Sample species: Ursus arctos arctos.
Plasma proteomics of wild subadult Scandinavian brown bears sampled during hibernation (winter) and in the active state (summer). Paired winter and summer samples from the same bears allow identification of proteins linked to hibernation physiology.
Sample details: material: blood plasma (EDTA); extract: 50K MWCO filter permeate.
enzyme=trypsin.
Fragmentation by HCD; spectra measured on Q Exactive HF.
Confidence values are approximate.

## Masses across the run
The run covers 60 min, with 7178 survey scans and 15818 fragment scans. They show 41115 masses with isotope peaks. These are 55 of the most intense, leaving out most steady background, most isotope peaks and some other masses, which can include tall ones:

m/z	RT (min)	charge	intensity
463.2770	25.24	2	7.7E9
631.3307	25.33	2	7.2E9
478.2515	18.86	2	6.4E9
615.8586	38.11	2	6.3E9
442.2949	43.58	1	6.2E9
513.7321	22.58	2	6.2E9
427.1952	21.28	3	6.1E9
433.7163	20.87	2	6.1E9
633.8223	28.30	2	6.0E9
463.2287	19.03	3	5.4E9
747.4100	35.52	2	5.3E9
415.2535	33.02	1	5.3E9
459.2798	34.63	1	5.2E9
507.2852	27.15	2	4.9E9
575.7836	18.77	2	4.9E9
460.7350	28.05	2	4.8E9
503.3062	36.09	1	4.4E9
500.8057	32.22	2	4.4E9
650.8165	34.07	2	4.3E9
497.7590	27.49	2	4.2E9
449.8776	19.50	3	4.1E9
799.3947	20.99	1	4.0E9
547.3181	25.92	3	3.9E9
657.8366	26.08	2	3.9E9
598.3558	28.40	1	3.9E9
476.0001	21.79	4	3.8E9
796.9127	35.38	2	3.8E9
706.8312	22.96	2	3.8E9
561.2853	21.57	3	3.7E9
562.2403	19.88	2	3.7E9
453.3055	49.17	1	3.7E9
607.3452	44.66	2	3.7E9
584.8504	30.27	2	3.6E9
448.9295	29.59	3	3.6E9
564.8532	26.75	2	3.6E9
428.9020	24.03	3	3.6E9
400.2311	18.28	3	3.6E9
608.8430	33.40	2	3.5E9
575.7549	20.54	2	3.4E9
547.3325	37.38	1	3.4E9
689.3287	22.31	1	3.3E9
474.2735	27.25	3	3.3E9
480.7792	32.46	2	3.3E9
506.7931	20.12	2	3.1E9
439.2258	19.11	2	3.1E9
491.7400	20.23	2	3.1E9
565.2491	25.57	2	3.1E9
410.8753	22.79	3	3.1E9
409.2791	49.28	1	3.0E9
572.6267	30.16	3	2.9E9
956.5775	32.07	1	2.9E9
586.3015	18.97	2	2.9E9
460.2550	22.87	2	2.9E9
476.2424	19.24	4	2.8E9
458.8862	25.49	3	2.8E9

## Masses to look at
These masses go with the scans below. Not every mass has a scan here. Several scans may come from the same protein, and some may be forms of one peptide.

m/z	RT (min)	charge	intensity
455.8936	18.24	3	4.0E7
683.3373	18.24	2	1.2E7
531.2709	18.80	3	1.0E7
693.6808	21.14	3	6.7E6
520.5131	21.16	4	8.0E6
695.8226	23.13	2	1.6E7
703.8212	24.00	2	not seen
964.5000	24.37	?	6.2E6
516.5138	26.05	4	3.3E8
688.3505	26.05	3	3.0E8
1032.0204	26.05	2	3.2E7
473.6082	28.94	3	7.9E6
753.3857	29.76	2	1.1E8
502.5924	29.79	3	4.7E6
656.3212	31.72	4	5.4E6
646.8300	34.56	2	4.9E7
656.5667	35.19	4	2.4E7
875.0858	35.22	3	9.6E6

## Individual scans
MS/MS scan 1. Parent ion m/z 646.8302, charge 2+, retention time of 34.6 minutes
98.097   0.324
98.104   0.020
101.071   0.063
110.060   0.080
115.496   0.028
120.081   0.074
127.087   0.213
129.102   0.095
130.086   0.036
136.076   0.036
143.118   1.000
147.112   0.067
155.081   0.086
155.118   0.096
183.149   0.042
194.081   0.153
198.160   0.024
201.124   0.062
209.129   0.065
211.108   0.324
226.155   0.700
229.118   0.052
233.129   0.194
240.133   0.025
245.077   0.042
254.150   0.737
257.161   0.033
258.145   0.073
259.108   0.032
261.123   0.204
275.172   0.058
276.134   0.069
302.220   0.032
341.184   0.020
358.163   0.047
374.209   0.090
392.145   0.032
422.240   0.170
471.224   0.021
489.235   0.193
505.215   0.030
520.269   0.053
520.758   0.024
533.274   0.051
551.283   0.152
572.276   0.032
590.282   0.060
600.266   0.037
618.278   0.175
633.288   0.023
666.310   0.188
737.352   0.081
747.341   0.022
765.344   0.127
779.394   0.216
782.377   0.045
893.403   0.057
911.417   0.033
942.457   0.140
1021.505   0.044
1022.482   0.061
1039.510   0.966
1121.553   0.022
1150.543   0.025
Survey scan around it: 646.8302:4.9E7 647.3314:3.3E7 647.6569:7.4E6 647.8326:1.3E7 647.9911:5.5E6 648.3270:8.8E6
Peak labels:
| m/z | ion |
|---|---|
| 1039.510 | y8 |
| 254.150 | b2 |
| 226.155 | a2 |
| 98.097 | a1 |
| 779.394 | y6 |
| 261.123 | int PY |
| 233.129 | int PY-CO |
| 489.235 | int PYLD |
| 666.310 | y5 |
| 618.278 | int PYLDE |
| 422.240 | y3 |
| 551.283 | y4 |
| 942.457 | y7 |
| 765.344 | int PYLDEF |
| 129.102 | y1-H2O |
| 374.209 | int PYL |
| 120.081 | imm(F) |
| 258.145 | y2-NH3 |
| 276.134 | int FQ |
| 147.112 | y1 |
| 101.071 | imm(Q) |
| 201.124 | int LD-CO |
| 1022.482 | y8-NH3 |
| 275.172 | y2 |
| 229.118 | int LD |
| 533.274 | y4-H2O |
| 358.163 | int LDE |
| 1021.505 | y8-H2O |
| 245.077 | int DE |
| 136.076 | imm(Y) |
| 130.086 | y1-NH3 |
| 257.161 | y2-H2O |
| 392.145 | int DEF |
| 1150.543 | y9-NH3 |
Proposed sequence: (+26.02)-VQPYLDEFQK 85% / none of these 15%
From: Apolipoprotein A-I (APOA1, A0A452S0P0, Ursus americanus)

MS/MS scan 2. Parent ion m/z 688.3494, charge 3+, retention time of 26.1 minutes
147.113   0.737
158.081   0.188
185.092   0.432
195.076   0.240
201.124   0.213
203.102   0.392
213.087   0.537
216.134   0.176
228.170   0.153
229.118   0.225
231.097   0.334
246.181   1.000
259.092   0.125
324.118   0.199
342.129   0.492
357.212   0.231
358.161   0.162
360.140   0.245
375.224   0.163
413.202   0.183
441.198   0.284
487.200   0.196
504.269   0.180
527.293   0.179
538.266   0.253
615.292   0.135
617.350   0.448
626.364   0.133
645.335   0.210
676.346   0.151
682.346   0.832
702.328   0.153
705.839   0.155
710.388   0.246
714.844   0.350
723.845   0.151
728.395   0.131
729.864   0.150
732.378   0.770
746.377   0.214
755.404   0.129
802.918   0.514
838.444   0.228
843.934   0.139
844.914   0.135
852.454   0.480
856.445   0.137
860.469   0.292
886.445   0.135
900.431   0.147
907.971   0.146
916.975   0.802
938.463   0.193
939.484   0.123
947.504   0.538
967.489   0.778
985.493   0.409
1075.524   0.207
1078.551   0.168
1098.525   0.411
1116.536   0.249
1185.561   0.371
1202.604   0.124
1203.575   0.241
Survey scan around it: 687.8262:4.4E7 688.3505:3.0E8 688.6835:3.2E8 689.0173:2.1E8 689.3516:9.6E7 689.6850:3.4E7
Peak labels:
| m/z | ion |
|---|---|
| 246.181 | y2 |
| 682.346 | prec-H2O+++ |
| 916.975 | y15++ |
| 967.489 | y16++ |
| 732.378 | y6 |
| 147.113 | y1 |
| 947.504 | y8 |
| 213.087 | b2-H2O |
| 802.918 | y13++ |
| 342.129 | b3-H2O |
| 852.454 | y14++ |
| 617.350 | y5 |
| 1098.525 | b9-H2O |
| 985.493 | b8 |
| 203.102 | a2 |
| 1185.561 | b10-H2O |
| 714.844 | b12-H2O++ |
| 231.097 | b2 |
| 860.469 | y7 |
| 441.198 | b4-H2O |
| 1116.536 | b9 |
| 710.388 | b6-H2O |
| 360.140 | b3 |
| 1203.575 | b10 |
| 357.212 | y3-H2O |
| 838.444 | b7-H2O |
| 229.118 | int EV |
| 746.377 | y12++ |
| 201.124 | int EV-CO |
| 645.335 | y16+++ |
| 487.200 | int DLEE |
| 504.269 | y4 |
| 527.293 | int LRQE |
| 216.134 | int SK |
| 1078.551 | y9 |
| 375.224 | y3 |
| 358.161 | int DLE |
| 228.170 | y2-H2O |
| 723.845 | b12++ |
| 900.431 | b15-H2O++ |
| 907.971 | y15-H2O++ |
| 843.934 | y14-NH3++ |
| 856.445 | b7 |
| 844.914 | b14++ |
| 728.395 | b6 |
| 259.092 | int EE |
Proposed sequence: ETEVLRQEMSKDLEEVK 99%
From: Apolipoprotein A-I (APOA1, A0A452S0P0, Ursus americanus)

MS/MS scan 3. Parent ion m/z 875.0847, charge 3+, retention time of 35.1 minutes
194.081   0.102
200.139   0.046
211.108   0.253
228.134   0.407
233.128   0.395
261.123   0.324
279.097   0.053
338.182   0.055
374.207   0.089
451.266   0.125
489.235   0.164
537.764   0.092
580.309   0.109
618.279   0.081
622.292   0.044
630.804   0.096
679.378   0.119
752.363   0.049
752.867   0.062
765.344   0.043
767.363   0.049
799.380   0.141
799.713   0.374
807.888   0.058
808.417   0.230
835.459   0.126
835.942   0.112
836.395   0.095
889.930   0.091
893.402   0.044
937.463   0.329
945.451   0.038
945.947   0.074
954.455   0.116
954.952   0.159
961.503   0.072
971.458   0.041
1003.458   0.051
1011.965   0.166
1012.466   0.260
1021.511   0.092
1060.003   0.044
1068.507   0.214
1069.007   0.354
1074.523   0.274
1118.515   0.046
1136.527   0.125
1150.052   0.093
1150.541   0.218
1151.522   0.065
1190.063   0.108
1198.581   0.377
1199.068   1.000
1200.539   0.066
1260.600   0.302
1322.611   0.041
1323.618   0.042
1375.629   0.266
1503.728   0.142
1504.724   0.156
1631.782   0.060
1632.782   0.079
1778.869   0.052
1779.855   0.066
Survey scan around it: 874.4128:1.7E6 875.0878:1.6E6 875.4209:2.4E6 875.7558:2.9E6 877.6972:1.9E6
Peak labels:
| m/z | ion |
|---|---|
| 228.134 | b2 |
| 233.128 | int PY-CO |
| 799.713 | y18+++ M+1 |
| 1069.007 | y16++ M+1 |
| 937.463 | y7 |
| 261.123 | int PY |
| 1260.600 | y9 |
| 1074.523 | y8 |
| 1375.629 | y10 |
| 1012.466 | y15++ M+1 |
| 211.108 | b2-NH3 |
| 808.417 | y6 |
| 1068.507 | y16++ |
| 1011.965 | y15++ |
| 489.235 | int PYLD |
| 954.952 | y14++ M+1 |
| 1504.724 | y11 M+1 |
| 1503.728 | y11 |
| 799.380 | y18+++ |
| 451.266 | y3 |
| 679.378 | y5 |
| 954.455 | y14++ |
| 580.309 | y4 |
| 630.804 | y9++ |
| 537.764 | y8++ |
| 889.930 | y13++ |
| 374.207 | int PYL |
| 618.279 | int PYLDE |
| 1632.782 | y12 M+1 |
| 945.947 | y14-H2O++ M+1 |
| 752.867 | y11++ M+1 |
| 1631.782 | y12 |
| 807.888 | y12-NH3++ |
| 338.182 | y2 |
| 1003.458 | y15-NH3++ |
| 752.363 | y11++ |
| 200.139 | a2 |
| 622.292 | y9-NH3++ |
| 765.344 | int PYLDEF |
| 945.451 | y14-H2O++ |
Proposed sequence: VQPYLDEFQKN(+0.98)WHEEVELYR 99%
From: Apolipoprotein A-I (APOA1, A0A452S0P0, Ursus americanus)

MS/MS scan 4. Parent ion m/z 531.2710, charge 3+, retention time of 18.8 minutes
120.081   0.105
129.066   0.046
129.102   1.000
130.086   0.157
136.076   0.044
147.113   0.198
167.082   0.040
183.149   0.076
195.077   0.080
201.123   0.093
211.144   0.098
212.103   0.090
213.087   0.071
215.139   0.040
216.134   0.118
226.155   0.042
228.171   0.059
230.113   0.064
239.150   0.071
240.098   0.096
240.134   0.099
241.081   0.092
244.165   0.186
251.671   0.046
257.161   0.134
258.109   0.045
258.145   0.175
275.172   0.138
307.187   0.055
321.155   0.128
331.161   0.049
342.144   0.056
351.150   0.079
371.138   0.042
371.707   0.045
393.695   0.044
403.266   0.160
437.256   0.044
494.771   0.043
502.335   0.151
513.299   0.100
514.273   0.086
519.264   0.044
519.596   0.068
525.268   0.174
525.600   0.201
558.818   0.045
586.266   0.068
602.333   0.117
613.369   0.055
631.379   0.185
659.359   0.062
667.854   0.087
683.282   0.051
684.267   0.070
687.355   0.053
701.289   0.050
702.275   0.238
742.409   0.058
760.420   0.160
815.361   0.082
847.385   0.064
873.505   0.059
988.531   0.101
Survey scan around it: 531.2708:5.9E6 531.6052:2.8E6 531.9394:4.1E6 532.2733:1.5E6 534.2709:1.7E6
Peak labels:
| m/z | ion |
|---|---|
| 129.102 | y1-H2O |
| 702.275 | b6-NH3 |
| 525.600 | prec-NH3+++ |
| 147.113 | y1 |
| 631.379 | y5 |
| 258.145 | y2-NH3 |
| 525.268 | prec-H2O+++ |
| 403.266 | y3 |
| 760.420 | y6 |
| 130.086 | y1-NH3 |
| 502.335 | y4 |
| 275.172 | y2 |
| 257.161 | y2-H2O |
| 216.134 | int SK |
| 602.333 | y10++ |
| 988.531 | y8 |
| 240.098 | b2-H2O |
| 241.081 | b2-NH3 |
| 667.854 | y11++ |
| 815.361 | b7-NH3 |
| 351.150 | b6-H2O++ |
| 586.266 | b5-H2O |
| 230.113 | a2 |
| 228.171 | int VK |
| 873.505 | y7 |
| 742.409 | y6-H2O |
| 613.369 | y5-H2O |
| 307.187 | y5-H2O++ |
| 701.289 | b6-H2O |
| 331.161 | int SKD |
| 251.671 | y4++ |
| 371.707 | y6-H2O++ |
| 558.818 | y9++ |
| 258.109 | b2 |
| 437.256 | y7++ |
| 494.771 | y8++ |
| 371.138 | b3-H2O |
Proposed sequence: QEMSKDLEEVKQK 99%
From: Apolipoprotein A-I (APOA1, A0A452S0P0, Ursus americanus)

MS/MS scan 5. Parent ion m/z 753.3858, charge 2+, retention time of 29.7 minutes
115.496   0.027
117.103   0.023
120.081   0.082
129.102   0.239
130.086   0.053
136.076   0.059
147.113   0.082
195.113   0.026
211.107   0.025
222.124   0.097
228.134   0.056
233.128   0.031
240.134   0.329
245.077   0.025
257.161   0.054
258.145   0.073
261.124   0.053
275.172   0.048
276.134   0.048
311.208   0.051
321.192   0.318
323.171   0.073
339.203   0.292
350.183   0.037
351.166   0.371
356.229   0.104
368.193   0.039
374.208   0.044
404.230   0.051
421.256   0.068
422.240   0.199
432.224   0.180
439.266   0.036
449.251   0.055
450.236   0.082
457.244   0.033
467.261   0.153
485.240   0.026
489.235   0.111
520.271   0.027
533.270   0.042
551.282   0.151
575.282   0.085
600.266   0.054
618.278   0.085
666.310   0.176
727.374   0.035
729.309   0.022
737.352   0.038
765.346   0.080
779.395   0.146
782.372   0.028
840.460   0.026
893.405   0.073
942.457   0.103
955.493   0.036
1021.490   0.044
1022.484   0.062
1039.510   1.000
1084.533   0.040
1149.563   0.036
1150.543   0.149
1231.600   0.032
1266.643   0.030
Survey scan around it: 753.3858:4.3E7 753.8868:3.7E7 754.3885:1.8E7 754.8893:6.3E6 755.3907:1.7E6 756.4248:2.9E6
Relative to scan 1, the neutral mass is about 213.11 Da heavier. Recurring here: that scan's y1, y2, y3, y4, y5, y6, y7 and y8. Moved by the same mass: that scan's b2 to 467.261 (b4 here).
Peak labels:
| m/z | ion |
|---|---|
| 1039.510 | y8 |
| 240.134 | b2 |
| 321.192 | b3-H2O |
| 339.203 | b3 |
| 129.102 | y1-H2O |
| 422.240 | y3 |
| 666.310 | y5 |
| 467.261 | b4 |
| 551.282 | y4 |
| 1150.543 | y9-NH3 |
| 779.395 | y6 |
| 489.235 | int PYLD |
| 356.229 | int KVQ |
| 942.457 | y7 |
| 222.124 | b2-H2O |
| 575.282 | y9-H2O++ |
| 618.278 | int PYLDE |
| 450.236 | b4-NH3 |
| 120.081 | imm(F) |
| 147.113 | y1 |
| 765.346 | int PYLDEF |
| 258.145 | y2-NH3 |
| 1022.484 | y8-NH3 |
| 136.076 | imm(Y) |
| 228.134 | int VQ |
| 449.251 | b4-H2O |
| 257.161 | y2-H2O |
| 130.086 | y1-NH3 |
| 261.124 | int PY |
| 404.230 | y3-H2O |
| 311.208 | a3 |
| 275.172 | y2 |
| 276.134 | int FQ |
| 1021.490 | y8-H2O |
| 374.208 | int PYL |
| 533.270 | y4-H2O |
| 1084.533 | b9 |
| 1149.563 | y9-H2O |
| 955.493 | b8 |
| 439.266 | a4 |
| 727.374 | b6 |
| 1231.600 | b10 |
| 233.128 | int PY-CO |
| 1266.643 | y10 |
| 840.460 | b7 |
| 245.077 | int DE |
Proposed sequence: (-17.03)-QKVQPYLDEFQK 99%
From: Apolipoprotein A-I (APOA1, A0A452S0P0, Ursus americanus)

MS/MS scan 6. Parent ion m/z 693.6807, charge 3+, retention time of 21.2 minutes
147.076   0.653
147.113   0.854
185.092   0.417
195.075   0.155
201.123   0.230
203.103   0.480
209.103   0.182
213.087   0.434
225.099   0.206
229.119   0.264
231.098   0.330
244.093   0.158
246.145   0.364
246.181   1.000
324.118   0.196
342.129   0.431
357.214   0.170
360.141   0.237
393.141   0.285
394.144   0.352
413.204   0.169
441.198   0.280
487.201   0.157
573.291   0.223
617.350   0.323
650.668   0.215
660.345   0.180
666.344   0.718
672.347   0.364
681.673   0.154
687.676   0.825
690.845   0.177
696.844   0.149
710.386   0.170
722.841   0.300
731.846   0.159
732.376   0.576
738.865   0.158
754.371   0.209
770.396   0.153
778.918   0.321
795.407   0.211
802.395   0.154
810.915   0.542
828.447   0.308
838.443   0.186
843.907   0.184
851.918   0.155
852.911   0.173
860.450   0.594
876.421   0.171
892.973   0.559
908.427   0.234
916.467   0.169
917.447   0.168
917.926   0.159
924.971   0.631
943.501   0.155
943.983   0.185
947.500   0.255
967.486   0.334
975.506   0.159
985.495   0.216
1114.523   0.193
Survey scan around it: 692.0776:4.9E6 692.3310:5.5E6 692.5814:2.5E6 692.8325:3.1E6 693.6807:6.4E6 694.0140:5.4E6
Compared with scan 2, this peptide measures about 15.99 Da heavier. Recurring here: that scan's b2, b3, b8, y1, y2, y5, y6 and y8. Shifted by that mass, divided by the ion's charge: scan 2's b12++ to 731.846, b14++ to 852.911, y12++ to 754.371, y13++ to 810.915, y14++ to 860.450.
Peak labels:
| m/z | ion |
|---|---|
| 246.181 | y2 |
| 147.113 | y1 |
| 687.676 | prec-H2O+++ |
| 924.971 | y15++ |
| 860.450 | y14++ |
| 732.376 | y6 |
| 892.973 | y15-CH4SO++ |
| 810.915 | y13++ |
| 203.103 | a2 |
| 213.087 | b2-H2O |
| 342.129 | b3-H2O |
| 672.347 | prec-CH4SO+++ |
| 967.486 | b8-H2O |
| 231.098 | b2 |
| 617.350 | y5 |
| 778.918 | y13-CH4SO++ |
| 828.447 | y14-CH4SO++ |
| 722.841 | b12-H2O++ |
| 441.198 | b4-H2O |
| 229.119 | int EV |
| 947.500 | y8 |
| 360.141 | b3 |
| 908.427 | b15-H2O++ |
| 201.123 | int EV-CO |
| 985.495 | b8 |
| 650.668 | y16+++ |
| 754.371 | y12++ |
| 1114.523 | b9-H2O |
| 838.443 | b7-H2O |
| 843.907 | b14-H2O++ |
| 852.911 | b14++ |
| 357.214 | y3-H2O |
| 710.386 | b6-H2O |
| 731.846 | b12++ |
| 487.201 | int DLEE |
| 802.395 | y13-NH3++ |
Proposed sequence: ETEVLRQEM(+15.99)SKDLEEVK 99%
From: Apolipoprotein A-I (APOA1, A0A452S0P0, Ursus americanus)

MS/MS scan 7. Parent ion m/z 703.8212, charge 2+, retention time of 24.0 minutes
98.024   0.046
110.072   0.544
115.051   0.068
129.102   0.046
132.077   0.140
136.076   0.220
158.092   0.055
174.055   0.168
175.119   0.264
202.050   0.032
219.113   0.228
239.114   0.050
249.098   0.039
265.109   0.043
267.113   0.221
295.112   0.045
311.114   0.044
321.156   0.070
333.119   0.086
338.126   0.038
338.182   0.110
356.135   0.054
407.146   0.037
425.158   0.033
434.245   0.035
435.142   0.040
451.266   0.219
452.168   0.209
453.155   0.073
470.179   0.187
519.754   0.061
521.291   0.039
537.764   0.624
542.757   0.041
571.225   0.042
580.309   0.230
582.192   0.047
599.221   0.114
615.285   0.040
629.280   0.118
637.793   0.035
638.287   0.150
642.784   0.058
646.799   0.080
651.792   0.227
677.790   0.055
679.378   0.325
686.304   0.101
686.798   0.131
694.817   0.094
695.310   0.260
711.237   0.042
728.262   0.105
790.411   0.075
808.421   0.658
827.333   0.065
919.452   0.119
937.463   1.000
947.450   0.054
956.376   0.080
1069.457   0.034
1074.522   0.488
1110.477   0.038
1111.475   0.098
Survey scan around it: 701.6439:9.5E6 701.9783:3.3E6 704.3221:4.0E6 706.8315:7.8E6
Compared with scan 3, the neutral mass is about 1216.60 Da lighter. Recurring here: scan 3's y2, y3, y4, y5, y6, y7, y8 and y8++.
Peak labels:
| m/z | ion |
|---|---|
| 937.463 | y7 |
| 808.421 | y6 |
| 537.764 | y8++ |
| 110.072 | imm(H) |
| 1074.522 | y8 |
| 679.378 | y5 |
| 175.119 | y1 |
| 695.310 | prec-NH3++ |
| 580.309 | y4 |
| 136.076 | imm(Y) |
| 451.266 | y3 |
| 452.168 | b3-H2O |
| 470.179 | b3 |
| 638.287 | y9-NH3++ |
| 919.452 | y7-H2O |
| 599.221 | b4 |
| 338.182 | y2 |
| 728.262 | b5 |
| 694.817 | prec-H2O++ |
| 333.119 | b2 |
| 956.376 | b7 |
| 646.799 | y9++ |
| 790.411 | y6-H2O |
| 453.155 | b3-NH3 |
| 321.156 | y2-NH3 |
| 827.333 | b6 |
| 158.092 | y1-NH3 |
| 356.135 | int W(+31.99)H |
| 582.192 | b4-NH3 |
| 571.225 | a4 |
| 711.237 | b5-NH3 |
| 637.793 | y9-H2O++ |
| 1069.457 | b8 |
Proposed sequence: NW(+31.99)HEEVELYR 90%
From: Apolipoprotein A-I (APOA1, A0A452S0P0, Ursus americanus)

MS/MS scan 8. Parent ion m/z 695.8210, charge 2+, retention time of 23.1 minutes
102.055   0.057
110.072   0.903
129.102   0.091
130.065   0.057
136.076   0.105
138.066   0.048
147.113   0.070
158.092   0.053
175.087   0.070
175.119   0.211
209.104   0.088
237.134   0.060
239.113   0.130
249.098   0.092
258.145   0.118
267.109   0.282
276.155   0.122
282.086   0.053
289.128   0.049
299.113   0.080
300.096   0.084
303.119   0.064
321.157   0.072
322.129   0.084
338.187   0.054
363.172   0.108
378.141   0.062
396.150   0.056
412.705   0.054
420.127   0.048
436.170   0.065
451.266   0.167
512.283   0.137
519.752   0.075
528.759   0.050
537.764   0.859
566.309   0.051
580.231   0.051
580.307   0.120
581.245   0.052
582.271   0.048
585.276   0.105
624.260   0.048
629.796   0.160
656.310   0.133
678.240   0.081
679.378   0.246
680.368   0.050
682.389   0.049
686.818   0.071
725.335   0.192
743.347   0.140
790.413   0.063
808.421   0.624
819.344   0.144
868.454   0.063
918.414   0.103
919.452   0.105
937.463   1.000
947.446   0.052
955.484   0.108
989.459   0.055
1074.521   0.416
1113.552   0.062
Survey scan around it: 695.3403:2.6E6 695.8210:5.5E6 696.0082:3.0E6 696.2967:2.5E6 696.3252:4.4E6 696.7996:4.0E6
Relative to scan 7, the neutral mass is about 16.00 Da lighter. Shared peaks include scan 7's y1, y3, y4, y5, y6, y7, y8 and y8++.
Peak labels:
| m/z | ion |
|---|---|
| 937.463 | y7 |
| 110.072 | imm(H) |
| 537.764 | y8++ |
| 808.421 | y6 |
| 1074.521 | y8 |
| 267.109 | int HE |
| 679.378 | y5 |
| 175.119 | y1 |
| 451.266 | y3 |
| 629.796 | y9-H2O++ |
| 239.113 | int HE-CO |
| 580.307 | y4 |
| 136.076 | imm(Y) |
| 919.452 | y7-H2O |
| 249.098 | int HE-H2O |
| 300.096 | b2-NH3 |
| 299.113 | b2-H2O |
| 321.157 | y2-NH3 |
| 686.818 | prec-H2O++ |
| 436.170 | b3-H2O |
| 790.413 | y6-H2O |
| 378.141 | int HEE-H2O |
| 102.055 | imm(E) |
| 396.150 | int HEE |
| 158.092 | y1-NH3 |
| 528.759 | y8-H2O++ |
| 289.128 | a2 |
Proposed sequence: NW(+15.99)HEEVELYR 75% / none of these 25%
From: Apolipoprotein A-I (APOA1, A0A452S0P0, Ursus americanus), if the peptide is right

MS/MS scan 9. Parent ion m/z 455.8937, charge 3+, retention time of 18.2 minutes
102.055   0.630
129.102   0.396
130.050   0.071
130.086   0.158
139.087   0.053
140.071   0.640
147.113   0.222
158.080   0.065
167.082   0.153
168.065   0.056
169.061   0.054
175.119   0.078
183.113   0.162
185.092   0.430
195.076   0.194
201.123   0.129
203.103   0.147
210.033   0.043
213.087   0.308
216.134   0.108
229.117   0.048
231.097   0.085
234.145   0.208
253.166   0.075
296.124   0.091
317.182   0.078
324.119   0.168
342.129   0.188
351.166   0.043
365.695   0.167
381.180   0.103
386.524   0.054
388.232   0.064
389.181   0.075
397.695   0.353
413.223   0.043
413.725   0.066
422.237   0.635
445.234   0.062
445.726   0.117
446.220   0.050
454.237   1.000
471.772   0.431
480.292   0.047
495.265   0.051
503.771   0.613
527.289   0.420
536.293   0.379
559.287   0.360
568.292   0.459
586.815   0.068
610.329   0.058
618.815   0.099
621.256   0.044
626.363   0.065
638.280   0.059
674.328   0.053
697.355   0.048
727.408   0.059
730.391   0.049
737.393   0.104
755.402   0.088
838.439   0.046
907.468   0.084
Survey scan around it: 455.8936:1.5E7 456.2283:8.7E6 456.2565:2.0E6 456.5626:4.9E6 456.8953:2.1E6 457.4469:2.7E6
Compared with scan 6, this peptide measures about 713.36 Da lighter. The peaks in common include scan 6's b2 and y1. Moved by the same mass, divided by the ion's charge: that scan's y8 to 234.145 (y2 here), y12++ to 397.695 (y6++ here), y13++ to 454.237 (y7++ here), y14++ to 503.771 (y8++ here), y15++ to 568.292 (y9++ here).
Peak labels:
| m/z | ion |
|---|---|
| 454.237 | y7++ |
| 422.237 | y7-CH4SO++ |
| 102.055 | a1 |
| 503.771 | y8++ |
| 568.292 | y9++ |
| 471.772 | y8-CH4SO++ |
| 527.289 | int LRQE |
| 129.102 | y1-H2O |
| 536.293 | y9-CH4SO++ |
| 559.287 | y9-H2O++ |
| 397.695 | y6++ |
| 213.087 | b2-H2O |
| 147.113 | y1 |
| 234.145 | y2 |
| 342.129 | b3-H2O |
| 365.695 | y6-CH4SO++ |
| 130.086 | y1-NH3 |
| 203.103 | a2 |
| 201.123 | int EV-CO |
| 445.726 | y7-NH3++ |
| 216.134 | y2-H2O |
| 381.180 | y3 |
| 618.815 | y10++ |
| 231.097 | b2 |
| 907.468 | y7 |
| 317.182 | y3-CH4SO |
| 389.181 | y6-NH3++ |
| 586.815 | y10-CH4SO++ |
| 445.234 | y7-H2O++ |
| 638.280 | y5 |
| 229.117 | int EV |
| 838.439 | b7-H2O |
| 621.256 | y5-NH3 |
Proposed sequence: ETEVLRQEM(+15.99)SK 99%
From: Apolipoprotein A-I (APOA1, A0A452S0P0, Ursus americanus)

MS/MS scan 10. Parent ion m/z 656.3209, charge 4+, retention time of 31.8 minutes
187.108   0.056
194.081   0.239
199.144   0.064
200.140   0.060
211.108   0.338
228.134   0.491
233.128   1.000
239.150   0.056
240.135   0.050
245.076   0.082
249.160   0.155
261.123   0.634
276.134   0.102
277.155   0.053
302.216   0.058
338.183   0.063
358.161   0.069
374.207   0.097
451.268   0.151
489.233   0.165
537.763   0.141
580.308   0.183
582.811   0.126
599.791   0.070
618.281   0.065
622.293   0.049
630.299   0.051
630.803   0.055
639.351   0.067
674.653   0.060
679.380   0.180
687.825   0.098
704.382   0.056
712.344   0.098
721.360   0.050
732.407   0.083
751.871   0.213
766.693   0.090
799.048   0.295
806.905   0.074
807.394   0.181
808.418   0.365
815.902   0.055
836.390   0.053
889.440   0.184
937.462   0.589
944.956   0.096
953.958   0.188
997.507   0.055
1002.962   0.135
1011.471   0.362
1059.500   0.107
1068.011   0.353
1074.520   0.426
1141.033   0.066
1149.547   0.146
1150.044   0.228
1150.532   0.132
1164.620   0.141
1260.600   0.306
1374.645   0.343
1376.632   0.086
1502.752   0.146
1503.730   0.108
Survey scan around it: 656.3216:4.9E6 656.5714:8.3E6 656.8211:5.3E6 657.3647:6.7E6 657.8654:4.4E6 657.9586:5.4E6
Compared with scan 3, the neutral mass is about 0.98 Da lighter. Recurring here: scan 3's y4, y5, y6, y7, y8, y8++, y9 and y9++. Moved by the same mass, divided by the ion's charge: scan 3's y10 to 1374.645, y11 to 1502.752, y11++ to 751.871, y13++ to 889.440, y14++ to 953.958.
Peak labels:
| m/z | ion |
|---|---|
| 233.128 | int PY-CO |
| 261.123 | int PY |
| 937.462 | y7 |
| 228.134 | b2 |
| 1074.520 | y8 |
| 808.418 | y6 |
| 1011.471 | y15++ |
| 1068.011 | y16++ |
| 1374.645 | y10 |
| 211.108 | b2-NH3 |
| 1260.600 | y9 |
| 799.048 | y18+++ |
| 1150.044 | y17++ M+1 |
| 751.871 | y11++ |
| 953.958 | y14++ |
| 889.440 | y13++ |
| 580.308 | y4 |
| 807.394 | y12-NH3++ |
| 679.380 | y5 |
| 489.233 | int PYLD |
| 249.160 | int YL-CO |
| 451.268 | y3 |
| 1149.547 | y17++ |
| 1502.752 | y11 |
| 537.763 | y8++ |
| 1002.962 | y15-NH3++ |
| 1059.500 | y16-NH3++ |
| 276.134 | int FQ |
| 712.344 | y16+++ |
| 687.825 | y10++ |
| 374.207 | int PYL |
| 944.956 | y14-H2O++ |
| 766.693 | y17+++ |
| 245.076 | int DE |
| 806.905 | y12-H2O++ |
| 358.161 | int LDE |
| 1141.033 | y17-NH3++ |
| 618.281 | int PYLDE |
| 338.183 | y2 |
| 200.140 | a2 |
| 674.653 | y15+++ |
| 630.803 | y9++ |
| 815.902 | y12++ |
| 277.155 | int YL |
| 622.293 | y9-NH3++ |
Proposed sequence: VQPYLDEFQKNWHEEVELYR 99%
From: Apolipoprotein A-I (APOA1, A0A452S0P0, Ursus americanus)

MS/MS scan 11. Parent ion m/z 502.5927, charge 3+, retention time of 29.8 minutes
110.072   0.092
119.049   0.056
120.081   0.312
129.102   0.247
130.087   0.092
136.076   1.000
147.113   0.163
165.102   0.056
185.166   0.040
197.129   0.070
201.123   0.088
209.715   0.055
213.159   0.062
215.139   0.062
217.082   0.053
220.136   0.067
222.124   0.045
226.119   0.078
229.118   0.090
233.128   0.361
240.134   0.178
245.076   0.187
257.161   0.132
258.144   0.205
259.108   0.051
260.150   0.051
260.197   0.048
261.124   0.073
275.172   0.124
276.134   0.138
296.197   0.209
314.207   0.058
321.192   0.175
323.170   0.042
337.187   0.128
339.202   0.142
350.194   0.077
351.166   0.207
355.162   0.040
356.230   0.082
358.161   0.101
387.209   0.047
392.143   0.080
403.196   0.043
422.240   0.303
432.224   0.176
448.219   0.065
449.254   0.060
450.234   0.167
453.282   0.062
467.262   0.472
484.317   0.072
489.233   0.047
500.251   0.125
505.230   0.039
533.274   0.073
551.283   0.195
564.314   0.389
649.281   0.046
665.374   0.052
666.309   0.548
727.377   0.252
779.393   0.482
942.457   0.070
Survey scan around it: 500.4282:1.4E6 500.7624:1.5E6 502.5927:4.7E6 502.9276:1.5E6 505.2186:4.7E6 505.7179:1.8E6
Same neutral mass as scan 5, at another charge and at about the same time. The peaks in common include that scan's b6, y1, y2, y3, y4, y5, y6 and y7.
Peak labels:
| m/z | ion |
|---|---|
| 136.076 | imm(Y) |
| 666.309 | y5 |
| 779.393 | y6 |
| 467.262 | b4 |
| 564.314 | b5 |
| 233.128 | int PY-CO |
| 120.081 | imm(F) |
| 422.240 | y3 |
| 727.377 | b6 |
| 129.102 | y1-H2O |
| 258.144 | y2-NH3 |
| 551.283 | y4 |
| 245.076 | int DE |
| 240.134 | b2 |
| 321.192 | b3-H2O |
| 450.234 | b4-NH3 |
| 147.113 | y1 |
| 339.202 | b3 |
| 276.134 | int FQ |
| 257.161 | y2-H2O |
| 275.172 | y2 |
| 358.161 | int LDE |
| 130.087 | y1-NH3 |
| 229.118 | int LD |
| 201.123 | int LD-CO |
| 356.230 | int KVQ |
| 392.143 | int DEF |
| 226.119 | int QP |
| 261.124 | int PY |
| 533.274 | y4-H2O |
| 942.457 | y7 |
| 453.282 | int KVQP |
| 449.254 | b4-H2O |
| 217.082 | int DE-CO |
| 489.233 | int PYLD |
| 649.281 | y5-NH3 |
| 222.124 | b2-H2O |
| 505.230 | int LDEF |
Proposed sequence: (-17.03)-QKVQPYLDEFQK 99%
From: Apolipoprotein A-I (APOA1, A0A452S0P0, Ursus americanus)

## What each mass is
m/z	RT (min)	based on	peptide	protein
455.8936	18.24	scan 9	ETEVLRQEM(+15.99)SK	APOA1
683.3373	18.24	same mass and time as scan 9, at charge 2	ETEVLRQEM(+15.99)SK	APOA1
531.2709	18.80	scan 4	QEMSKDLEEVKQK	APOA1
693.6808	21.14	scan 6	ETEVLRQEM(+15.99)SKDLEEVK	APOA1
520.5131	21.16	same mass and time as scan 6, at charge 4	ETEVLRQEM(+15.99)SKDLEEVK	APOA1
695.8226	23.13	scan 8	NW(+15.99)HEEVELYR (uncertain)	APOA1, if the peptide is right
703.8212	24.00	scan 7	NW(+31.99)HEEVELYR	APOA1
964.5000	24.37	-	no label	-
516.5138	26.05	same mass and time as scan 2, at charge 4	ETEVLRQEMSKDLEEVK	APOA1
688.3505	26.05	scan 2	ETEVLRQEMSKDLEEVK	APOA1
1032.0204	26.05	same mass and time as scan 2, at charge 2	ETEVLRQEMSKDLEEVK	APOA1
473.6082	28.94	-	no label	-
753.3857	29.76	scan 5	(-17.03)-QKVQPYLDEFQK	APOA1
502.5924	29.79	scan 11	(-17.03)-QKVQPYLDEFQK	APOA1
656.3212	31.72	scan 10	VQPYLDEFQKNWHEEVELYR	APOA1
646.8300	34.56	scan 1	(+26.02)-VQPYLDEFQK	APOA1
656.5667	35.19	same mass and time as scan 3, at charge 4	VQPYLDEFQKN(+0.98)WHEEVELYR	APOA1
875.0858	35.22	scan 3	VQPYLDEFQKN(+0.98)WHEEVELYR	APOA1

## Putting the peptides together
- Scans 1, 2, 3, 4, 5, 6, 7, 9, 10 and 11: 7 peptides of Apolipoprotein A-I (APOA1, A0A452S0P0, Ursus americanus). These scans cover residues 101-139 of its 266 residues. Scan 8 may belong here too.